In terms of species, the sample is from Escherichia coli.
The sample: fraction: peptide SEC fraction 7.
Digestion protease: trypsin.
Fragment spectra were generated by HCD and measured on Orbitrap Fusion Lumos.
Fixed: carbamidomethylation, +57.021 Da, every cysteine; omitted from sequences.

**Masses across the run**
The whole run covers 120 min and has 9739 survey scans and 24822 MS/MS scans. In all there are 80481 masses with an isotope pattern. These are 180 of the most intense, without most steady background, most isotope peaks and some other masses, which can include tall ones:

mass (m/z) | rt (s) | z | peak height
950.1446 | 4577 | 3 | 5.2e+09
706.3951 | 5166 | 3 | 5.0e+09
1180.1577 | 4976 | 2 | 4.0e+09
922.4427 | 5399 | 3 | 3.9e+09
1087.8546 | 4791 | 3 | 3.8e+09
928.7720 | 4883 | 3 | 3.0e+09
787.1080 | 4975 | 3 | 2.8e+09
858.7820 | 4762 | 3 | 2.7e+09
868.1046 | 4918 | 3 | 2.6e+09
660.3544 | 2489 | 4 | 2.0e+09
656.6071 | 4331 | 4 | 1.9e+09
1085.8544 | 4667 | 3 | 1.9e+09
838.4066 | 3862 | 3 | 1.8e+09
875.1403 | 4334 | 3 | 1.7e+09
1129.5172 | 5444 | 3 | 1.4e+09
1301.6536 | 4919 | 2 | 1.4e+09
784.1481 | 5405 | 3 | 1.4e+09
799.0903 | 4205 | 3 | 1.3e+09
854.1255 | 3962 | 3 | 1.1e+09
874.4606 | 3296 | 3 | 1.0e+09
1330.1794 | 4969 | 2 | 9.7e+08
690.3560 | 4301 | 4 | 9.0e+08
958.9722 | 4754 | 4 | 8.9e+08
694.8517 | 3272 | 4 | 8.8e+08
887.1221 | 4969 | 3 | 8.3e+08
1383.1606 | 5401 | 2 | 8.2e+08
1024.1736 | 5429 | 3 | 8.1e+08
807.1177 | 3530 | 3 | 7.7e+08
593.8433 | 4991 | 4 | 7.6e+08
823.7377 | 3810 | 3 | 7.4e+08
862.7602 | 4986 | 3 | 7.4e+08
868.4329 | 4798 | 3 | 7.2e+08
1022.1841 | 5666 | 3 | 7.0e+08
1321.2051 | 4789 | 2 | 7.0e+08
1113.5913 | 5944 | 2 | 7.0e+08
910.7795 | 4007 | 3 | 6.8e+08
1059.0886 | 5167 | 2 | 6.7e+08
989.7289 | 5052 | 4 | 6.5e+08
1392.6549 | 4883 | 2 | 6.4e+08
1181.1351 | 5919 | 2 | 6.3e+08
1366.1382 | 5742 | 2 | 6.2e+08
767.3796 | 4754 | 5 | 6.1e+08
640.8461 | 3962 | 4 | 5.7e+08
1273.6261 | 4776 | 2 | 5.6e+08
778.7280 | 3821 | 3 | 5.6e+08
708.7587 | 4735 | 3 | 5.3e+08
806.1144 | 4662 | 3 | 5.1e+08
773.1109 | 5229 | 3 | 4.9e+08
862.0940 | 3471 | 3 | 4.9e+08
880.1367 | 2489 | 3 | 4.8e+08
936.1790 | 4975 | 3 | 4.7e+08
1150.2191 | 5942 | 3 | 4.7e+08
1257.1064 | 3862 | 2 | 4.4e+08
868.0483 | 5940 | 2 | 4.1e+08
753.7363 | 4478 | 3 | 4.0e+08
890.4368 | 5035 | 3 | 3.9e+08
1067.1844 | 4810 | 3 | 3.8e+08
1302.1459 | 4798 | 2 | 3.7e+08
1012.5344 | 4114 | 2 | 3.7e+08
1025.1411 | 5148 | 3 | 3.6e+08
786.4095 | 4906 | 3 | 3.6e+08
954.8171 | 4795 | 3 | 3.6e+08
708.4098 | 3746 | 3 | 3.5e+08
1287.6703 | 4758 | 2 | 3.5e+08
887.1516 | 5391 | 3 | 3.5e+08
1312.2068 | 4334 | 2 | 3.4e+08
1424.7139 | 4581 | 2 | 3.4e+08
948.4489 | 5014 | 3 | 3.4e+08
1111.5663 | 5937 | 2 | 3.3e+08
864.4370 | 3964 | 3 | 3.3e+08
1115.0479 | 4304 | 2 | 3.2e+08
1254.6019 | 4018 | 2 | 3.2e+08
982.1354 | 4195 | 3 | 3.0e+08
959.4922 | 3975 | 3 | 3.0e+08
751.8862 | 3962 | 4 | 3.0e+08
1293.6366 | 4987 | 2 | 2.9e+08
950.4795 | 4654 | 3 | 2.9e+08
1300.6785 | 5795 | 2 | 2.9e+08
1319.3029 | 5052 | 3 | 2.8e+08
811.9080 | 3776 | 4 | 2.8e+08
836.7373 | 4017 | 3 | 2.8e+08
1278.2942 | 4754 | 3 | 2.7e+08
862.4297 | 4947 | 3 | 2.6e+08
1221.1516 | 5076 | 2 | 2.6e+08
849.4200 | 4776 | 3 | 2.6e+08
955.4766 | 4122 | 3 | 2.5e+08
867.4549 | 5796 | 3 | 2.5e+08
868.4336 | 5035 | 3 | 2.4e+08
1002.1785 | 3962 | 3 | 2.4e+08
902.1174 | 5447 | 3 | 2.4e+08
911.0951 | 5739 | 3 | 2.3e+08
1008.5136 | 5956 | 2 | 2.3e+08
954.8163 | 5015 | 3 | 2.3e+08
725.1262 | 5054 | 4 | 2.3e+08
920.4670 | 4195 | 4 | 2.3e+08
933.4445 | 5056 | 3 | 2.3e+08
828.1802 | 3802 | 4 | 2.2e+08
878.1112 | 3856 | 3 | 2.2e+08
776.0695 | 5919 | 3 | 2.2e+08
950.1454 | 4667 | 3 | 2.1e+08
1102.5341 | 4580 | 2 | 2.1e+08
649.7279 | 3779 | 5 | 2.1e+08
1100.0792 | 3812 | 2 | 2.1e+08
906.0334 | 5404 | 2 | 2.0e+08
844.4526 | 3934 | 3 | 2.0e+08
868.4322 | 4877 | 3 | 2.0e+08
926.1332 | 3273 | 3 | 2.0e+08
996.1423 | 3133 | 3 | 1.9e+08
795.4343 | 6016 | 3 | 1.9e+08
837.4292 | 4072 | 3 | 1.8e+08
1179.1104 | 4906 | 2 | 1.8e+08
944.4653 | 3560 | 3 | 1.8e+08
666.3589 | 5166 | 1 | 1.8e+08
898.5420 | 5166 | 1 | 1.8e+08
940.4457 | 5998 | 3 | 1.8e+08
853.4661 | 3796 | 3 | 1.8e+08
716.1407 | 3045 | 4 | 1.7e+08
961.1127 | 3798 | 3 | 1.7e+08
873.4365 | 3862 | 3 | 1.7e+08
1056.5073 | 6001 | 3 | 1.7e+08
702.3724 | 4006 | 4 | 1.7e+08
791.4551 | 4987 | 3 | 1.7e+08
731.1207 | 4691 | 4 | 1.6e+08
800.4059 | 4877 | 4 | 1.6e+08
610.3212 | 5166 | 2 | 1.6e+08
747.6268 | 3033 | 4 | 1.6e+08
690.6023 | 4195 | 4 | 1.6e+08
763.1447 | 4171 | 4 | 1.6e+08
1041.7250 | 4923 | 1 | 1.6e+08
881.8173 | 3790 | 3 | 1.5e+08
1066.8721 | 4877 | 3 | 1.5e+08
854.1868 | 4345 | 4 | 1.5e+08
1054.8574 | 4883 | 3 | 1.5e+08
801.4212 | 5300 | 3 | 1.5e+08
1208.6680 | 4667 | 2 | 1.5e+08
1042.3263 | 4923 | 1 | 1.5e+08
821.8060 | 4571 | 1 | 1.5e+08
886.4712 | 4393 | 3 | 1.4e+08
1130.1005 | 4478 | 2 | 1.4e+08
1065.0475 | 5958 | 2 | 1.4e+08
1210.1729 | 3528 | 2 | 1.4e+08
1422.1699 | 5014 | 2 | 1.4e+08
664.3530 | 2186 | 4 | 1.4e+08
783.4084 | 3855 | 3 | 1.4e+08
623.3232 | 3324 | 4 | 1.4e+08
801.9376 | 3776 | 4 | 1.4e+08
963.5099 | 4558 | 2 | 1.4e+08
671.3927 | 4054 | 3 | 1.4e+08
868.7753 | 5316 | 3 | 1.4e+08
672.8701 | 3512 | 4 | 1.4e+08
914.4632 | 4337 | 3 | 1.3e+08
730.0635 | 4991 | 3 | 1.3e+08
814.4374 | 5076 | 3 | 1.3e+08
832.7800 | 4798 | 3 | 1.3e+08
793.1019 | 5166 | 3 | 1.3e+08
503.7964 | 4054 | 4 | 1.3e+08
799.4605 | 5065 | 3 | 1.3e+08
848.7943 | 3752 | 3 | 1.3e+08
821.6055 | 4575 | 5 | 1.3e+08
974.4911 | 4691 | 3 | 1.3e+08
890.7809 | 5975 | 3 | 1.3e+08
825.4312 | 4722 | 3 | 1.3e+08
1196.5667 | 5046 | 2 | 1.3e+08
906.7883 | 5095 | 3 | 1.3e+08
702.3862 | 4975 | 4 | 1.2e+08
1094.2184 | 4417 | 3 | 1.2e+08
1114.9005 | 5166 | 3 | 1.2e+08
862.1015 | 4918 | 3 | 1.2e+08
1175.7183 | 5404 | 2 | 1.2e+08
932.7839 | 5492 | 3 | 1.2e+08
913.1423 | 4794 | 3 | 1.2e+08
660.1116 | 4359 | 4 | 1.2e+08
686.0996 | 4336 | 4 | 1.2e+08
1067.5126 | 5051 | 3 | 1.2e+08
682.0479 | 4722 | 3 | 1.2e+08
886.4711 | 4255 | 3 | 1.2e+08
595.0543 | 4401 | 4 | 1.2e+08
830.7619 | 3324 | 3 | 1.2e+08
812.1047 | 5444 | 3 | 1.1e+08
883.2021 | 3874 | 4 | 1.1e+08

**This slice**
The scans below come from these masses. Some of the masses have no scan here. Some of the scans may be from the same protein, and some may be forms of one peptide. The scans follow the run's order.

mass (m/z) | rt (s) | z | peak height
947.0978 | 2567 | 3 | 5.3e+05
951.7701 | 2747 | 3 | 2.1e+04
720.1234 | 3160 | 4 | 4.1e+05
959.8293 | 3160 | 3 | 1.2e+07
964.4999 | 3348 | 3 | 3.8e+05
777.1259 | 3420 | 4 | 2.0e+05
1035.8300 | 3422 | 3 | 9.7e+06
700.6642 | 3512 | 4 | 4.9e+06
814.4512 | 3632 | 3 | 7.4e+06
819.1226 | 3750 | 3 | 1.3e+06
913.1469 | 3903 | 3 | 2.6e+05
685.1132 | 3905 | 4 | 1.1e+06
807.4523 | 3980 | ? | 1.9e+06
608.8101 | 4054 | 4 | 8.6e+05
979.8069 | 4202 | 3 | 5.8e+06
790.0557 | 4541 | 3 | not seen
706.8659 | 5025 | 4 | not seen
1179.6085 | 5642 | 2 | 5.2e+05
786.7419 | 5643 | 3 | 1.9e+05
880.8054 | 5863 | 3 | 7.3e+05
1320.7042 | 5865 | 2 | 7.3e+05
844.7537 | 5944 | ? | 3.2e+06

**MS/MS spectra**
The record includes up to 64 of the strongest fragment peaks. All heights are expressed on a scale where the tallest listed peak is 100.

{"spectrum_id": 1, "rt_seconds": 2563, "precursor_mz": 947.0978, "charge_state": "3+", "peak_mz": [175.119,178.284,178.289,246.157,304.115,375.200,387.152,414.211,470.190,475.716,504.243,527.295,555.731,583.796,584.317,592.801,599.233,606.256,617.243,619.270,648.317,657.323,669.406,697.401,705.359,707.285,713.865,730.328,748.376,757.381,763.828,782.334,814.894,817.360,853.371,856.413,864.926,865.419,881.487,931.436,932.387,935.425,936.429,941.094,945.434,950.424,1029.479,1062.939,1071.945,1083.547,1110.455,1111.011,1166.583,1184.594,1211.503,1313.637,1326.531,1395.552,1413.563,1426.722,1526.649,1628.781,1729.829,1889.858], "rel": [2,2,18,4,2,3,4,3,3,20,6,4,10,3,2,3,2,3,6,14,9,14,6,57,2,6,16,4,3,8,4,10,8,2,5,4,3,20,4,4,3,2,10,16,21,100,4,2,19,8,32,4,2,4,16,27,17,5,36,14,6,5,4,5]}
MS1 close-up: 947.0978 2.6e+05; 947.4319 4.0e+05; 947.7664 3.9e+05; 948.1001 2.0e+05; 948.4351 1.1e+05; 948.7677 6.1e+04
Ion assignments: {"950.424": "y8+", "697.401": "b6+", "1413.563": "y12+", "1110.455": "y9+", "1313.637": "b12+", "945.434": "b17++", "475.716": "y8++", "865.419": "b16++", "1071.945": "y19++", "1326.531": "y11+", "941.094": "precursor-H2O+++", "1211.503": "y10+", "713.865": "b13++", "619.270": "y5+", "657.323": "b12++", "1426.722": "b13+", "936.429": "b17-H2O++", "555.731": "y9++", "782.334": "y6+", "648.317": "b12-H2O++", "814.894": "b15++", "1083.547": "b10+", "757.381": "b14++", "669.406": "a6+", "617.243": "int(PSSDTE)", "1526.649": "y13+", "504.243": "y4+", "707.285": "y12++", "853.371": "y7+", "1628.781": "b15+", "1889.858": "b17+", "1395.552": "y12-H2O+", "856.413": "b16-H2O++", "387.152": "int(PSSD)", "763.828": "y13++", "1029.479": "b19++", "1111.011": "b20++", "881.487": "b8+", "1729.829": "b16+", "246.157": "y2+", "527.295": "b4+", "1184.594": "b11+", "592.801": "b11++", "583.796": "b11-H2O++", "606.256": "y10++", "748.376": "b14-H2O++", "375.200": "y3+", "414.211": "b3+", "584.317": "b5+", "1166.583": "b11-H2O+", "1062.939": "y19-H2O++", "175.119": "y1+", "304.115": "int(SDT)"}
Call: REQLGLPSSDTEISDTCPAYDEEAR
P(correct): 99%
Protein: PEP-dependent dihydroxyacetone kinase, phosphoryl donor subunit DhaM (dhaM, P37349)

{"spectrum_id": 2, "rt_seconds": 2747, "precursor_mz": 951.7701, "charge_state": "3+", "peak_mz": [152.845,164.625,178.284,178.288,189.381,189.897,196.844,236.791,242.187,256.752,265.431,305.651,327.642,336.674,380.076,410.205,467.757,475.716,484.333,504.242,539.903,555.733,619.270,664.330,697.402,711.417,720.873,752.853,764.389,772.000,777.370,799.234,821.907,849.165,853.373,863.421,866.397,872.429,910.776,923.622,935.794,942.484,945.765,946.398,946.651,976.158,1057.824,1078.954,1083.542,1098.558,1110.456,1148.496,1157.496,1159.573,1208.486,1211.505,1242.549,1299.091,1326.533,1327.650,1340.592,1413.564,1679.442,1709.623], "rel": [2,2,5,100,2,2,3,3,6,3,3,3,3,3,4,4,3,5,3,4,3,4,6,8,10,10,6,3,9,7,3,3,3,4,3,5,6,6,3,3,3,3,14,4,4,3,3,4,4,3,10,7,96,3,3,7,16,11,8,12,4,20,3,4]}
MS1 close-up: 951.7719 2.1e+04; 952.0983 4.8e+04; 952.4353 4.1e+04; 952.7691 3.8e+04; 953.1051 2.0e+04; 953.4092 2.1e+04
Ion assignments: {"1413.564": "y12+", "945.765": "precursor-H2O+++", "1327.650": "b12+", "1110.456": "y9+", "697.402": "b6+", "764.389": "b14++", "664.330": "b12++", "1326.533": "y11+", "1211.505": "y10+", "619.270": "y5+", "720.873": "b13++", "872.429": "b16++", "863.421": "b16-H2O++", "475.716": "y8++", "1340.592": "y24-NH3++", "1083.542": "b10+", "555.733": "y9++", "1078.954": "y19++", "504.242": "y4+", "821.907": "b15++", "853.373": "y7+"}
Call: REQLGLPSSDTE(me)ISDTCPAYDEEAR
P(correct): 35%
Protein: PEP-dependent dihydroxyacetone kinase, phosphoryl donor subunit DhaM (dhaM, P37349), if the peptide is right

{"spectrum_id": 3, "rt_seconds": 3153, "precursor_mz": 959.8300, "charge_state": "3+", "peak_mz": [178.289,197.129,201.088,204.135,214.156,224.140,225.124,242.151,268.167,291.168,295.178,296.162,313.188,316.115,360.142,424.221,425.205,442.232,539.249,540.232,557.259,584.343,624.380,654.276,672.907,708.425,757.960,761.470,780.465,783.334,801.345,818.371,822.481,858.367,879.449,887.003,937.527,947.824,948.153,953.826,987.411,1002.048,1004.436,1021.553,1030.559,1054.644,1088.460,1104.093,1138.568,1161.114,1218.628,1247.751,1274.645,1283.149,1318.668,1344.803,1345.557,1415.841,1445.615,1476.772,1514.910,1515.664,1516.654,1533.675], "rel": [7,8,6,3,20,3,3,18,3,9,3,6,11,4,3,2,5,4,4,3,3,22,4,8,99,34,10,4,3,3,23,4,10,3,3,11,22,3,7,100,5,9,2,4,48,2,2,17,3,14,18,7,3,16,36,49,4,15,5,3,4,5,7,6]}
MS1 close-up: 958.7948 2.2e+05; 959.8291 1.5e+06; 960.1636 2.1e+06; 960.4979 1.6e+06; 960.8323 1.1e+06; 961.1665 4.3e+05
Ion assignments: {"953.826": "precursor-H2O+++", "672.907": "y13++", "1344.803": "y13+", "1030.559": "y20++", "1318.668": "y25++", "708.425": "y14++", "801.345": "b7-NH3+", "937.527": "y18++", "584.343": "y6+", "214.156": "a2+", "242.151": "b2+", "1218.628": "y23++", "1104.093": "y21++", "1283.149": "y24++", "1415.841": "y14+", "1161.114": "y22++", "887.003": "y17++", "313.188": "b3+", "822.481": "y16++", "757.960": "y15++", "291.168": "y3+", "1002.048": "y19++", "654.276": "b6-NH3+", "197.129": "int(PV)", "1247.751": "y12+", "1516.654": "b14-NH3+", "296.162": "b3-NH3+", "201.088": "int(AE)", "1533.675": "b14+", "987.411": "b9-NH3+", "425.205": "b4-NH3+", "1445.615": "b13-NH3+", "1515.664": "b14-H2O+", "442.232": "b4+", "1021.553": "y20-H2O++", "539.249": "b5-H2O+", "316.115": "int(AED)", "1345.557": "b12-H2O+", "1514.910": "y15+", "624.380": "y12++", "818.371": "b7+", "879.449": "y25+++", "557.259": "b5+", "224.140": "b2-H2O+", "780.465": "y8+", "858.367": "b8-NH3+", "1274.645": "y24-NH3++", "540.232": "b5-NH3+", "204.135": "y2+", "225.124": "b2-NH3+", "1138.568": "b21-H2O++", "268.167": "int(VAP)", "360.142": "int(ETE)", "295.178": "b3-H2O+", "424.221": "b4-H2O+", "1088.460": "b10-NH3+", "1004.436": "b9+"}
Call: QLAEDNFGETEEVAPPTLRPVPPVSGK
P(correct): 99%
Protein: PEP-dependent dihydroxyacetone kinase, phosphoryl donor subunit DhaM (dhaM, P37349)

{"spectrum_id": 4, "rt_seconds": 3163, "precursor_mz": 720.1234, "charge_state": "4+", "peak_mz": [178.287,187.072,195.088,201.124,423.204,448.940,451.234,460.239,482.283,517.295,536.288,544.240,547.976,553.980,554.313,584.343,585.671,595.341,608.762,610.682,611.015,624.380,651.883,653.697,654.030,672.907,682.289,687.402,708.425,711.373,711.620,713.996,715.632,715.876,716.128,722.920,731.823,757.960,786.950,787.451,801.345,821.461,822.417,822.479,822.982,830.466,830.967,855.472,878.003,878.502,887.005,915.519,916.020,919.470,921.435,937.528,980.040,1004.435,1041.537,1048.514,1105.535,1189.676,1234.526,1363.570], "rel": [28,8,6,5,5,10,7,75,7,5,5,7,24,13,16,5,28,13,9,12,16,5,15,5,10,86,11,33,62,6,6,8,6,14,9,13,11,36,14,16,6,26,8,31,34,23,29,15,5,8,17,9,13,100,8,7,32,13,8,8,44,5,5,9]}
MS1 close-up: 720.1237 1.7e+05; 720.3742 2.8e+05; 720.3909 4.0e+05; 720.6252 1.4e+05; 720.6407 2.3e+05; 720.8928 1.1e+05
The same neutral mass as scan 3, at another charge and at about the same time. Shared peaks include that scan's y6+, y12++, y13++, y14++, y15++, y16++, y17++ and y18++.
Ion assignments: {"672.907": "y13++", "708.425": "y14++", "757.960": "y15++", "822.982": "y16++ 13C", "822.479": "y16++", "887.005": "y17++", "1004.435": "b9+", "448.940": "y13+++", "1363.570": "b12+", "878.502": "y17-H2O++ 13C", "937.528": "y18++", "801.345": "b7-NH3+", "878.003": "y17-H2O++", "1234.526": "b11+", "584.343": "y6+", "624.380": "y12++"}
Call: QLAEDNFGETEEVAPPTLRPVPPVSGK
P(correct): 90%
Protein: PEP-dependent dihydroxyacetone kinase, phosphoryl donor subunit DhaM (dhaM, P37349)
Likely also present: GHIINKGEAIGVIAAQSIGEPGTQLTM(ox)R (4+), giving b2+ 195.088, y3+ 423.204, y4+ 536.288, y7+ 822.417, y8+ 919.470, y9+ 1048.514, y10+ 1105.535, b12+ 1189.676

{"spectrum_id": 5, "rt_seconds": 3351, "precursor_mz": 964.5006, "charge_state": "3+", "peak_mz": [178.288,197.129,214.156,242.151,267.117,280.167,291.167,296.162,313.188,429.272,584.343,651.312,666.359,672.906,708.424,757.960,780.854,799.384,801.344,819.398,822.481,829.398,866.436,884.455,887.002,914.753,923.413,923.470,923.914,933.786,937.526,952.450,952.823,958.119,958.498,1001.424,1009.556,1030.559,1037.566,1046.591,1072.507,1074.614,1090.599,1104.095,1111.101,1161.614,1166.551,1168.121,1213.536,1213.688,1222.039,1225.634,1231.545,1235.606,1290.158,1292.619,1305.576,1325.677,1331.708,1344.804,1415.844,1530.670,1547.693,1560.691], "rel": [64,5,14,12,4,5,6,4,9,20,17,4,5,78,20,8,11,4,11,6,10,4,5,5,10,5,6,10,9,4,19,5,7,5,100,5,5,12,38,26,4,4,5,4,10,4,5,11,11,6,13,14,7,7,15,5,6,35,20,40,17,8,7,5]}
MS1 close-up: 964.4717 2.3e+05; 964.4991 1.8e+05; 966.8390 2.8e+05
Against scan 3, the neutral mass is about 14.01 Da heavier. Recurring here: scan 3's y13+, y13++, y14+, y14++, y15++, y16++, y17++ and y18++. Moved by the same mass, divided by the ion's charge: that scan's b14+ to 1547.693, y20++ to 1037.566, y21++ to 1111.101, y22++ to 1168.121, y23++ to 1225.634.
Ion assignments: {"958.498": "precursor-H2O+++", "672.906": "y13++", "1344.804": "y13+", "1037.566": "y20++", "1325.677": "y25++", "708.424": "y14++", "937.526": "y18++", "584.343": "y6+", "1415.844": "y14+", "1290.158": "y24++", "1225.634": "y23++", "214.156": "a2+", "242.151": "b2+", "1168.121": "y22++", "801.344": "b7-NH3+", "1111.101": "y21++", "887.002": "y17++", "822.481": "y16++", "313.188": "b3+", "1530.670": "b14-NH3+", "757.960": "y15++", "1547.693": "b14+", "291.167": "y3+", "1001.424": "b9-NH3+", "197.129": "int(PV)", "296.162": "b3-NH3+"}
Call: QLAEDNFGE(me)TEEVAPPTLRPVPPVSGK
P(correct): 85%
Protein: PEP-dependent dihydroxyacetone kinase, phosphoryl donor subunit DhaM (dhaM, P37349)

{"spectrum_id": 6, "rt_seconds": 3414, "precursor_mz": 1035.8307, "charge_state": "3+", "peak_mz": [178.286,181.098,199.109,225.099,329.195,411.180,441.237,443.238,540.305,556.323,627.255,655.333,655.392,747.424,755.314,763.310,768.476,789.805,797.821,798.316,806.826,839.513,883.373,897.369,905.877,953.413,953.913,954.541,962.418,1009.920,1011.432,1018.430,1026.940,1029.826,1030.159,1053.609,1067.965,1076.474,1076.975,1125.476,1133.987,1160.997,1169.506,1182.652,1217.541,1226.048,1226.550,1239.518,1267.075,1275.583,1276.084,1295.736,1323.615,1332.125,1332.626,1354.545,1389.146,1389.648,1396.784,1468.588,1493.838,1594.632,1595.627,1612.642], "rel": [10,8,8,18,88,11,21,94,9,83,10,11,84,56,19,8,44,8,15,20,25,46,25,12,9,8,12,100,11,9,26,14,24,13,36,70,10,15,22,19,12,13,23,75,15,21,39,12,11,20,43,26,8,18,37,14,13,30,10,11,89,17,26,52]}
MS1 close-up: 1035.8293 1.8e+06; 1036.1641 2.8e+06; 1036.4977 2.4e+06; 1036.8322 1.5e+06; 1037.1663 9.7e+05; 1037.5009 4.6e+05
Ion assignments: {"954.541": "y9+", "443.238": "y4+", "1493.838": "y14+", "329.195": "y3+", "655.392": "y6+", "556.323": "y5+", "1182.652": "y11+", "1053.609": "y10+", "747.424": "y14++", "1612.642": "b14+", "839.513": "y8+", "768.476": "y7+", "1276.084": "b23++ 13C", "1226.550": "b22++ 13C", "1332.626": "b24++ 13C", "1030.159": "precursor-NH3+++", "1389.648": "b25++ 13C", "1295.736": "y12+", "1011.432": "b8+", "1595.627": "b14-NH3+", "806.826": "b14++", "883.373": "b7+", "1026.940": "b18++", "1169.506": "b21++", "1076.975": "b19++ 13C", "1226.048": "b22++", "441.237": "int(PTLE)", "1275.583": "b23++", "798.316": "b14-NH3++", "755.314": "b6+", "1125.476": "b9+", "1332.125": "b24++", "225.099": "b2+", "1594.632": "b14-H2O+", "1076.474": "b19++", "1217.541": "b22-NH3++", "797.821": "b14-H2O++", "1018.430": "b18-NH3++", "1354.545": "b11+", "1389.146": "b25++", "1029.826": "precursor-H2O+++", "1160.997": "b21-NH3++", "897.369": "b16-NH3++", "1239.518": "b10+", "953.913": "b17-NH3++", "1133.987": "b20++", "411.180": "b3+", "962.418": "b17++", "1267.075": "b23-NH3++", "1468.588": "b12+", "655.333": "int(PTLEVD)", "627.255": "b5+", "1396.784": "y13+", "1067.965": "b19-NH3++", "905.877": "b16++", "540.305": "int(PTLEV)", "953.413": "b17-H2O++", "1323.615": "b24-NH3++", "763.310": "b13++", "181.098": "int(PT-H2O)", "199.109": "int(PT)"}
Call: SHWSEQQQNNDNGSPTLEVDALVLNPGR
P(correct): 99%
Protein: Transcriptional regulatory protein CpxR (cpxR, P0AE89)

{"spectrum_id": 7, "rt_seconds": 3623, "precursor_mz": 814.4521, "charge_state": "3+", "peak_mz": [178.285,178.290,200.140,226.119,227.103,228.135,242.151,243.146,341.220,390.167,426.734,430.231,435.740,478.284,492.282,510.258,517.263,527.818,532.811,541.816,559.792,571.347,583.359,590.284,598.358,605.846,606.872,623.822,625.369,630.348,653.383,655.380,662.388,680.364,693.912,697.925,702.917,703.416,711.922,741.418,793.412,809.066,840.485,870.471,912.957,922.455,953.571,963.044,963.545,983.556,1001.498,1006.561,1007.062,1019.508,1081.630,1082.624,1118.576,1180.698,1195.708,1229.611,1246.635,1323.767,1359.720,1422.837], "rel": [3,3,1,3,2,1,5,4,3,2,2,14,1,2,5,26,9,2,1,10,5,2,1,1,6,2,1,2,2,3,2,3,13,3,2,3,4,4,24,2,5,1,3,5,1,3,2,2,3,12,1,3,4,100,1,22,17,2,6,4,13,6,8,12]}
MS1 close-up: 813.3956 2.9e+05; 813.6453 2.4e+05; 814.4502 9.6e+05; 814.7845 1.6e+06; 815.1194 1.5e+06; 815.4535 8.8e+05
Ion assignments: {"1019.508": "y9+", "510.258": "y9++", "711.922": "b14++", "1082.624": "b11+", "1118.576": "y10+", "430.231": "y4+", "662.388": "b13++", "1246.635": "y11+", "1422.837": "b14+", "983.556": "b10+", "541.816": "b11++", "517.263": "y5+", "1359.720": "y12+", "598.358": "b12++", "1323.767": "b13+", "1195.708": "b12+", "870.471": "b9+", "242.151": "int(IQ)", "492.282": "b10++", "793.412": "y7+", "559.792": "y10++", "703.416": "b14-H2O++ 13C", "243.146": "b2+", "702.917": "b14-H2O++", "1007.062": "y19-H2O++", "1229.611": "y11-NH3+", "341.220": "int(VIQ)", "963.545": "b18++ 13C", "680.364": "y12++", "630.348": "y6+", "1006.561": "b19++", "922.455": "y8+", "226.119": "b2-NH3+", "625.369": "b6+", "227.103": "int(PE)", "963.044": "b18++", "653.383": "b13-H2O++", "390.167": "int(PEY)", "426.734": "b9-H2O++", "623.822": "y11++", "228.135": "int(QV)", "590.284": "int(PEYLS)", "1001.498": "y9-H2O+", "435.740": "b9++", "532.811": "b11-H2O++", "200.140": "int(QV-CO)"}
Call: NKPATLSTGLVIQVPEYLSPGEK
P(correct): 99%
Protein: Elongation factor P-like protein (yeiP, P0A6P0)

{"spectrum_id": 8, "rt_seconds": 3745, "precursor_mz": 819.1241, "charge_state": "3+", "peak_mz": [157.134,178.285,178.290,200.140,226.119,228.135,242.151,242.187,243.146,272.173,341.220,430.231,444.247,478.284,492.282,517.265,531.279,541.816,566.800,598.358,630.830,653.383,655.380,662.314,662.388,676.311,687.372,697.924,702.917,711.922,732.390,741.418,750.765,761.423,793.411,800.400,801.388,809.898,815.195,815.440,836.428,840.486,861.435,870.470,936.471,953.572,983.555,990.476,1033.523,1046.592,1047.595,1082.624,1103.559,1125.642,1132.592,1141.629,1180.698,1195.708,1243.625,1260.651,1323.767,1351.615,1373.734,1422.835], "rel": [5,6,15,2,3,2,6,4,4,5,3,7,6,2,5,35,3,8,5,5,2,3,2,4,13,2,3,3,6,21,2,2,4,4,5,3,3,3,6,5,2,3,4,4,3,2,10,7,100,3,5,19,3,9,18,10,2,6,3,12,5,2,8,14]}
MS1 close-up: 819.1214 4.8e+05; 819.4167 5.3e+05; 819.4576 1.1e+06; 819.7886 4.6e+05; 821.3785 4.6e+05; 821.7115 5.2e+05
Compared with scan 7, the neutral mass is about 14.02 Da heavier. Recurring here: scan 7's b12++, b13+, b13++, b14+, b14++, y4+, y5+ and y7+. Moved by the same mass, divided by the ion's charge: scan 7's y8+ to 936.471, y9+ to 1033.523, y10+ to 1132.592, y10++ to 566.800, y11+ to 1260.651.
Ion assignments: {"1033.523": "y9+", "517.265": "y5+", "711.922": "b14++", "1082.624": "b11+", "1132.592": "y10+", "1422.835": "b14+", "662.388": "b13++", "1260.651": "y11+", "983.555": "b10+", "1373.734": "y12+", "541.816": "b11++", "430.231": "y4+", "1195.708": "b12+", "242.151": "int(IQ)", "702.917": "b14-H2O++", "598.358": "b12++", "566.800": "y10++", "793.411": "y7+", "1323.767": "b13+", "492.282": "b10++", "870.470": "b9+", "243.146": "b2+", "341.220": "int(VIQ)", "226.119": "b2-NH3+", "687.372": "y12++", "1243.625": "y11-NH3+", "936.471": "y8+", "653.383": "b13-H2O++", "228.135": "int(QV)", "200.140": "int(QV-CO)", "630.830": "y11++"}
Call: NKPATLSTGLVIQVPE(me)YLSPGEK
P(correct): 70%
Alternative assignments: NKPATLSTGLVIQVPEYLSPGE(me)K (prob. 15%)
Protein: Elongation factor P-like protein (yeiP, P0A6P0)

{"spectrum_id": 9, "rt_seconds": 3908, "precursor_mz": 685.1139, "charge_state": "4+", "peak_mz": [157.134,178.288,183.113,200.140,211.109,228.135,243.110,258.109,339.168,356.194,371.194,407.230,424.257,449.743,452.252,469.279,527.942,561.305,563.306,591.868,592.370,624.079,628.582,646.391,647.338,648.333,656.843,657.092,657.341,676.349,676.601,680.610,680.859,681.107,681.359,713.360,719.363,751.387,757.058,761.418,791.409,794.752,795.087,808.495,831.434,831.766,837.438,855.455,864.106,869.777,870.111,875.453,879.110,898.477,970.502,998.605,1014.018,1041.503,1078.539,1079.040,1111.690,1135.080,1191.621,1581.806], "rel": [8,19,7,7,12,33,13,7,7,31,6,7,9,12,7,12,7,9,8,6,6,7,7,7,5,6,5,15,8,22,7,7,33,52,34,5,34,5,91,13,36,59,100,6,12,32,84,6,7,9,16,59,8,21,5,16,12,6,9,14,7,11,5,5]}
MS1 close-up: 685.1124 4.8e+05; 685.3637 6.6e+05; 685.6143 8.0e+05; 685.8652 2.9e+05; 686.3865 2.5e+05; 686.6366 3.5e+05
Ion assignments: {"795.087": "y21+++ 13C", "757.058": "y20+++", "837.438": "y22+++", "794.752": "y21+++", "875.453": "y23+++", "681.107": "precursor-NH3++++ 13C", "791.409": "y14++", "719.363": "y19+++", "681.359": "precursor-NH3++++ 13C2", "680.859": "precursor-NH3++++", "228.135": "b2+", "356.194": "b3+", "676.349": "y18+++", "898.477": "y8+", "657.092": "y23++++ 13C", "1079.040": "y19++ 13C", "761.418": "y7+", "243.110": "int(NQ)", "1014.018": "y18++", "449.743": "y8++", "469.279": "b4+", "211.109": "b2-NH3+", "1135.080": "y20++", "1078.539": "y19++", "657.341": "y23++++ 13C2", "563.306": "y10++", "339.168": "b3-NH3+", "680.610": "precursor-H2O++++", "646.391": "y6+", "527.942": "y14+++", "452.252": "b4-NH3+", "200.140": "a2+", "855.455": "y15++", "1581.806": "y14+", "656.843": "y23++++", "647.338": "y17+++", "1191.621": "y21++", "970.502": "y17++"}
Call: INQLLESTEKPLMDNIHDTLSGLR
P(correct): 99%
Protein: Protein YfbM (yfbM, P76483)

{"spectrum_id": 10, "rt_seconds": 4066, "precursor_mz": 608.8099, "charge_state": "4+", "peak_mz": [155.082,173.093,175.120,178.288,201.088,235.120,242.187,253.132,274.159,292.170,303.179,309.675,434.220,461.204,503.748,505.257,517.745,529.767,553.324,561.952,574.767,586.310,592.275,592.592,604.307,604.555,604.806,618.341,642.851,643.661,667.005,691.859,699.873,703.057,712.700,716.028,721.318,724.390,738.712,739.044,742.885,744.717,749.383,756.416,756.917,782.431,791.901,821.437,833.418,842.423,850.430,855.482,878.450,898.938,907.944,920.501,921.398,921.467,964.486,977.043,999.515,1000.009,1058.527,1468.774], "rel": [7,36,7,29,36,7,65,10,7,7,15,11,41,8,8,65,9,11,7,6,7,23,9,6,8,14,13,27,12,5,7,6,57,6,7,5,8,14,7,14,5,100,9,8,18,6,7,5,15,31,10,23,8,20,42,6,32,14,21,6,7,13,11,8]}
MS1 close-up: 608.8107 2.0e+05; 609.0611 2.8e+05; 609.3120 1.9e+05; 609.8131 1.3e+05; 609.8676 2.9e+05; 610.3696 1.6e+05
Ion assignments: {"744.717": "y19+++", "505.257": "y4+", "699.873": "y12++", "907.944": "b16++", "434.220": "y3+", "173.093": "a2+", "201.088": "b2+", "921.398": "b8+", "842.423": "b15++", "618.341": "y5+", "586.310": "y10++", "964.486": "b17++", "898.938": "b16-H2O++", "833.418": "b15-H2O++", "303.179": "y2+", "921.467": "y8+", "604.555": "precursor-NH3++++", "604.806": "precursor-NH3++++ 13C", "1000.009": "b18++", "642.851": "y11++", "529.767": "y9++", "1058.527": "y9+", "309.675": "y5++", "850.430": "y7+", "253.132": "y4++", "749.383": "y6+", "517.745": "b9++", "592.275": "int(PHEID)", "756.416": "y13++", "721.318": "int(PHEIDE)", "461.204": "b8++", "878.450": "y15++", "604.307": "precursor-H2O++++", "574.767": "b10++", "235.120": "int(PH)", "999.515": "y17++", "667.005": "b18+++", "175.120": "y1+", "791.901": "b14++", "561.952": "b15+++"}
Call: AEPHEIDELNILHATMLAMQR
P(correct): 99%
Protein: Ribonuclease HII (rnhB, Q8X8X6)

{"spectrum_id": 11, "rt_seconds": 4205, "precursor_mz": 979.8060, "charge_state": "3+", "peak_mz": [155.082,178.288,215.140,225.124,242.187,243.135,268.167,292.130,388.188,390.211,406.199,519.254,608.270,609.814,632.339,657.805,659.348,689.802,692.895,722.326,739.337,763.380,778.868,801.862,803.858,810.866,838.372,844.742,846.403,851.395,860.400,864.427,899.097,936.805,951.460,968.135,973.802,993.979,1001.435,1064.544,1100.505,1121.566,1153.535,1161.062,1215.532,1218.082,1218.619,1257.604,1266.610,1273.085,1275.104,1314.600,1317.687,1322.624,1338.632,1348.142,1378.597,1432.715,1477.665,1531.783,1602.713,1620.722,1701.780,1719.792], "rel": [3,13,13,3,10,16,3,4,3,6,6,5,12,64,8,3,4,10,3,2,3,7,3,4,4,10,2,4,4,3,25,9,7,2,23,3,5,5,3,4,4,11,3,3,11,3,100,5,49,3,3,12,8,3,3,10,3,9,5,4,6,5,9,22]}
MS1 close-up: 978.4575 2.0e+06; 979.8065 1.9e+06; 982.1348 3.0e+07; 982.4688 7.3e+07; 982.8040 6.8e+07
Ion assignments: {"1218.619": "y12+", "609.814": "y12++", "1266.610": "y24++", "860.400": "b15++", "951.460": "y9+", "1719.792": "b15+", "243.135": "b2+", "215.140": "a2+", "1121.566": "y11+", "810.866": "b14++", "1348.142": "y25++", "864.427": "y8+", "1701.780": "b15-H2O+", "1432.715": "y14+", "632.339": "y6+", "1317.687": "y13+", "899.097": "y25+++", "763.380": "y7+", "1602.713": "b14-H2O+", "406.199": "b3+", "390.211": "y4+", "973.802": "precursor-H2O+++", "1257.604": "y24-H2O++", "1620.722": "b14+", "519.254": "y5+", "993.979": "b18++", "1064.544": "y10+", "844.742": "y24+++", "1531.783": "y15+", "659.348": "y13++", "801.862": "b14-H2O++", "851.395": "b15-H2O++", "268.167": "int(PGL)", "155.082": "int(PG)", "388.188": "b3-H2O+", "1161.062": "y22++", "225.124": "b2-H2O+", "1218.082": "y23++", "1338.632": "b25++", "1153.535": "b21++"}
Call: EIYPNGTETHTYVDVPGLSTMLEGASR
P(correct): 99%
Protein: Pantothenate synthetase (panC, P31663)

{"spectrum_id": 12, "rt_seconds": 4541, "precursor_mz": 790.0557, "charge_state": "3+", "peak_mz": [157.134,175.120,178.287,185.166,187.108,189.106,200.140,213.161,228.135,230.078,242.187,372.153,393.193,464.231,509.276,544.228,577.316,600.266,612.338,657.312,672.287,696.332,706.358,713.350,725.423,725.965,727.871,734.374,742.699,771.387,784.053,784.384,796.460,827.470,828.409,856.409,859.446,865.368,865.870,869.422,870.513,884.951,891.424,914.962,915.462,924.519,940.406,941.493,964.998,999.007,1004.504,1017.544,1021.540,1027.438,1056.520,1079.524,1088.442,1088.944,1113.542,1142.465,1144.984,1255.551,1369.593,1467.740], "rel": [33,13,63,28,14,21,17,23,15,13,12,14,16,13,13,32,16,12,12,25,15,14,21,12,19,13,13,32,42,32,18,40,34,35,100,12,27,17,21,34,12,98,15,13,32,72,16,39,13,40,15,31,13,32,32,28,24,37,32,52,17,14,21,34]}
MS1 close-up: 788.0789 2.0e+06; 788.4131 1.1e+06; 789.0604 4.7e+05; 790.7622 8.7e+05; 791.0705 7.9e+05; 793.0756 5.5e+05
Ion assignments: {"828.409": "y14++", "884.951": "y15++", "742.699": "y19+++", "999.007": "y17++", "784.384": "precursor-NH3+++", "941.493": "y16++", "771.387": "y13++", "1056.520": "y18++", "1113.542": "y19++", "784.053": "precursor-H2O+++", "891.424": "y8+", "1004.504": "y9+", "372.153": "b4+", "175.120": "y1+", "727.871": "y12++", "713.350": "b7+", "600.266": "b6+"}
Call: AANDDLLNSFW(kyn)LLDSEKGEAR
P(correct): 85%
Protein: Autonomous glycyl radical cofactor (grcA, P68067)

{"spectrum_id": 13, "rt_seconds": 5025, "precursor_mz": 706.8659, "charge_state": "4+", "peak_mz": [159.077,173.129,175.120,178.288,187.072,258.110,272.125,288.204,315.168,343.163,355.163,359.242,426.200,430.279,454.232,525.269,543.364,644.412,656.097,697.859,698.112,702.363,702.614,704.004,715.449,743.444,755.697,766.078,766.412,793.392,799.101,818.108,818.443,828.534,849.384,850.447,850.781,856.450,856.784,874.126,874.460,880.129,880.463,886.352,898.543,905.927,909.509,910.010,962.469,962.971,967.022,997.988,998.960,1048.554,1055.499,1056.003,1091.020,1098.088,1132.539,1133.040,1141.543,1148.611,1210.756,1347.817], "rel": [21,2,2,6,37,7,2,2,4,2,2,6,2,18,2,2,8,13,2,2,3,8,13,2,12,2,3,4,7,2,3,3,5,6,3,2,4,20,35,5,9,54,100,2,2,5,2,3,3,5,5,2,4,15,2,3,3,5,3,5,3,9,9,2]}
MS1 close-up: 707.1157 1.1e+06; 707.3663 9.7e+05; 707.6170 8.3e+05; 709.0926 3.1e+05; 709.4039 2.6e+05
Ion assignments: {"880.463": "y25+++ 13C", "880.129": "y25+++", "187.072": "b2+", "856.784": "y24+++ 13C", "159.077": "a2+", "856.450": "y24+++", "430.279": "y4+", "1048.554": "y19++", "644.412": "y6+", "702.614": "precursor-NH3++++", "715.449": "y7+", "1210.756": "y12+", "1148.611": "y21++", "702.363": "precursor-H2O++++", "543.364": "y5+", "258.110": "b3+", "766.412": "y21+++ 13C", "359.242": "y3+", "828.534": "y8+", "1098.088": "y20++", "1133.040": "b22-NH3++", "967.022": "y18++", "818.443": "y23+++ 13C", "766.078": "y21+++", "998.960": "b19++", "1056.003": "b20++ 13C", "799.101": "y22+++", "910.010": "y17++ 13C", "1141.543": "b22++", "1091.020": "b21++", "818.108": "y23+++", "1132.539": "b22-H2O++", "909.509": "y17++", "1347.817": "y13+", "343.163": "int(AN(deam)GV)", "175.120": "y1+", "1055.499": "b20++", "272.125": "int(N(deam)GV)", "704.004": "b20+++", "288.204": "y2+"}
Call: GEAN(deam)GVTVYDDFAHHPTAILATLAALR
P(correct): 95%
Protein: UDP-N-acetylmuramate--L-alanyl-gamma-D-glutamyl-meso-2,6-diaminoheptandioate ligase (mpl, P37773)

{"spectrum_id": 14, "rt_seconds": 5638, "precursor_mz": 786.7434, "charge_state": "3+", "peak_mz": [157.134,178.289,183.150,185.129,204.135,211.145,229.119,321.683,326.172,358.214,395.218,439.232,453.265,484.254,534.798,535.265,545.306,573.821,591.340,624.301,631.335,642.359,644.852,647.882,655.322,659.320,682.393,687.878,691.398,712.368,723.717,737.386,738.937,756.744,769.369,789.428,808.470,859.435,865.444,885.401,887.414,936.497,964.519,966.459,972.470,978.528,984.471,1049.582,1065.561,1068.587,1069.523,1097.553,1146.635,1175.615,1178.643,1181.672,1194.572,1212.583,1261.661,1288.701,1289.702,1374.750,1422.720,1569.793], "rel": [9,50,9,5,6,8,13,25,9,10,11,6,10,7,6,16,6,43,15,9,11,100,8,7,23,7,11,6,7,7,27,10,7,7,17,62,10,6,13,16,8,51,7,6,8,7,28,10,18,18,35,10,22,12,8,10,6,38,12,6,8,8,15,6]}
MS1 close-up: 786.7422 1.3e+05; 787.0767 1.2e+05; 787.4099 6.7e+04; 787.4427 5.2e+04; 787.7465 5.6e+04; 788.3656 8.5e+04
Ion assignments: {"642.359": "y7+", "789.428": "y8+", "936.497": "y9+", "573.821": "y11++", "1212.583": "b11+", "984.471": "b9+", "321.683": "y7++", "1146.635": "y11+", "885.401": "b8+", "1422.720": "b13+", "229.119": "int(ID)", "1261.661": "y12+", "395.218": "y8++", "631.335": "y12++", "1097.553": "b10+", "358.214": "int(PLF)", "1049.582": "y10+", "183.150": "int(PL-CO)", "157.134": "a2+", "326.172": "int(IDP)", "211.145": "int(PL)", "1374.750": "y13+", "545.306": "y6+", "687.878": "y13++", "1569.793": "b14+", "1194.572": "b11-H2O+", "204.135": "y2+", "439.232": "int(PGGNI)", "966.459": "b9-H2O+", "185.129": "b2+"}
Call: LAFSTDSYVIDPLFFPGGNIGK
P(correct): 99%
Protein: Carbamoyl dehydratase HypE (hypE, P24193)

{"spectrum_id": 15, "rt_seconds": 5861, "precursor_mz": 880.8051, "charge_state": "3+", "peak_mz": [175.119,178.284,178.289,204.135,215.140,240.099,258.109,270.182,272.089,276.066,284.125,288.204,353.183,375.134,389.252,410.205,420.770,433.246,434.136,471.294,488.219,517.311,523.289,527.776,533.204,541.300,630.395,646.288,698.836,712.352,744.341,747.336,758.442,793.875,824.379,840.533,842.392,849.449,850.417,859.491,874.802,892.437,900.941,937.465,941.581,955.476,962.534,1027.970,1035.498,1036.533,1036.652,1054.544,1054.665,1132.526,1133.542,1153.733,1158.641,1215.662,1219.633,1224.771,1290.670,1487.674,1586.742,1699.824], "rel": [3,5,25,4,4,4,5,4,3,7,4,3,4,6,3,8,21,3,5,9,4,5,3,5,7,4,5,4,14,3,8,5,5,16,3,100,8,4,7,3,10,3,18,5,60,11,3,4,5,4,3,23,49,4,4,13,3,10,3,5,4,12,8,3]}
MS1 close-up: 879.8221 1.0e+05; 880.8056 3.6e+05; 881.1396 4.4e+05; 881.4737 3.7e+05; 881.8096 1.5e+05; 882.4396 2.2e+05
Ion assignments: {"840.533": "y7+", "941.581": "y8+", "1054.665": "y9+", "1054.544": "b10+", "420.770": "y7++", "1153.733": "y10+", "1487.674": "b14+", "955.476": "b9+", "874.802": "precursor-H2O+++", "471.294": "y8++", "842.392": "b8+", "1586.742": "b15+", "410.205": "b4-H2O+", "276.066": "int(DC)", "937.465": "b9-H2O+", "258.109": "b2+", "1224.771": "y11+", "630.395": "y5+", "517.311": "y4+", "434.136": "int(SDCA)", "541.300": "b5+", "1036.533": "b10-H2O+", "240.099": "b2-H2O+", "353.183": "b3-H2O+", "215.140": "int(LT)", "523.289": "b5-H2O+", "175.119": "y1+", "1036.652": "y9-H2O+", "824.379": "b8-H2O+", "1699.824": "b16+", "389.252": "y3+", "288.204": "y2+"}
Call: EQLGLDGELVSDCAVLTPLIQTLR
P(correct): 99%
Protein: Carbamoyl dehydratase HypE (hypE, P24193)

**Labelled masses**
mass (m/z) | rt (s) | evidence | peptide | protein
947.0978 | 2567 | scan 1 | REQLGLPSSDTEISDTCPAYDEEAR | dhaM
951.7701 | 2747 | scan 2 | REQLGLPSSDTE(me)ISDTCPAYDEEAR (only a guess) | dhaM, if the peptide is right
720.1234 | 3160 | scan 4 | QLAEDNFGETEEVAPPTLRPVPPVSGK | dhaM
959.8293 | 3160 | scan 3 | QLAEDNFGETEEVAPPTLRPVPPVSGK | dhaM
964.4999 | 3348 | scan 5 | QLAEDNFGE(me)TEEVAPPTLRPVPPVSGK | dhaM
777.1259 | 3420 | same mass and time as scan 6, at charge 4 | SHWSEQQQNNDNGSPTLEVDALVLNPGR | cpxR
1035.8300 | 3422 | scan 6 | SHWSEQQQNNDNGSPTLEVDALVLNPGR | cpxR
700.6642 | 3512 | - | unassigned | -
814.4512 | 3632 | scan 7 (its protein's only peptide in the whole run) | NKPATLSTGLVIQVPEYLSPGEK | yeiP (rests on one peptide)
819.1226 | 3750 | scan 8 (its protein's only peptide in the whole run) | NKPATLSTGLVIQVPE(me)YLSPGEK (site uncertain) | yeiP (rests on one peptide)
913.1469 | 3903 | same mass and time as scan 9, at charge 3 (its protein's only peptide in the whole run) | INQLLESTEKPLMDNIHDTLSGLR | yfbM (rests on one peptide)
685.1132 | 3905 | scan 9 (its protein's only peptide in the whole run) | INQLLESTEKPLMDNIHDTLSGLR | yfbM (rests on one peptide)
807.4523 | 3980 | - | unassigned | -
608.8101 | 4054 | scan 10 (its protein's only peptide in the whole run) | AEPHEIDELNILHATMLAMQR | rnhB (rests on one peptide)
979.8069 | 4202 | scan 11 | EIYPNGTETHTYVDVPGLSTMLEGASR | panC
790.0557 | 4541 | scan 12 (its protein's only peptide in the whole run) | AANDDLLNSFW(kyn)LLDSEKGEAR | grcA (rests on one peptide)
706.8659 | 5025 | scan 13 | GEAN(deam)GVTVYDDFAHHPTAILATLAALR | mpl
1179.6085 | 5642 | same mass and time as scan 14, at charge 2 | LAFSTDSYVIDPLFFPGGNIGK | hypE
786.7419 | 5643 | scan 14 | LAFSTDSYVIDPLFFPGGNIGK | hypE
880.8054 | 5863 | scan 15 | EQLGLDGELVSDCAVLTPLIQTLR | hypE
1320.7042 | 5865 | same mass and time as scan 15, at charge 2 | EQLGLDGELVSDCAVLTPLIQTLR | hypE
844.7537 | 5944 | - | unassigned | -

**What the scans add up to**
- Scans 1, 3, 4 and 5: 2 peptides of PEP-dependent dihydroxyacetone kinase, phosphoryl donor subunit DhaM (dhaM, P37349). These scans cover residues 132-156 and 233-259 of its 472 residues. Scan 2 may belong here too.
- Scans 14 and 15: 2 peptides of Carbamoyl dehydratase HypE (hypE, P24193). These scans cover residues 53-74 and 188-211 of its 336 residues.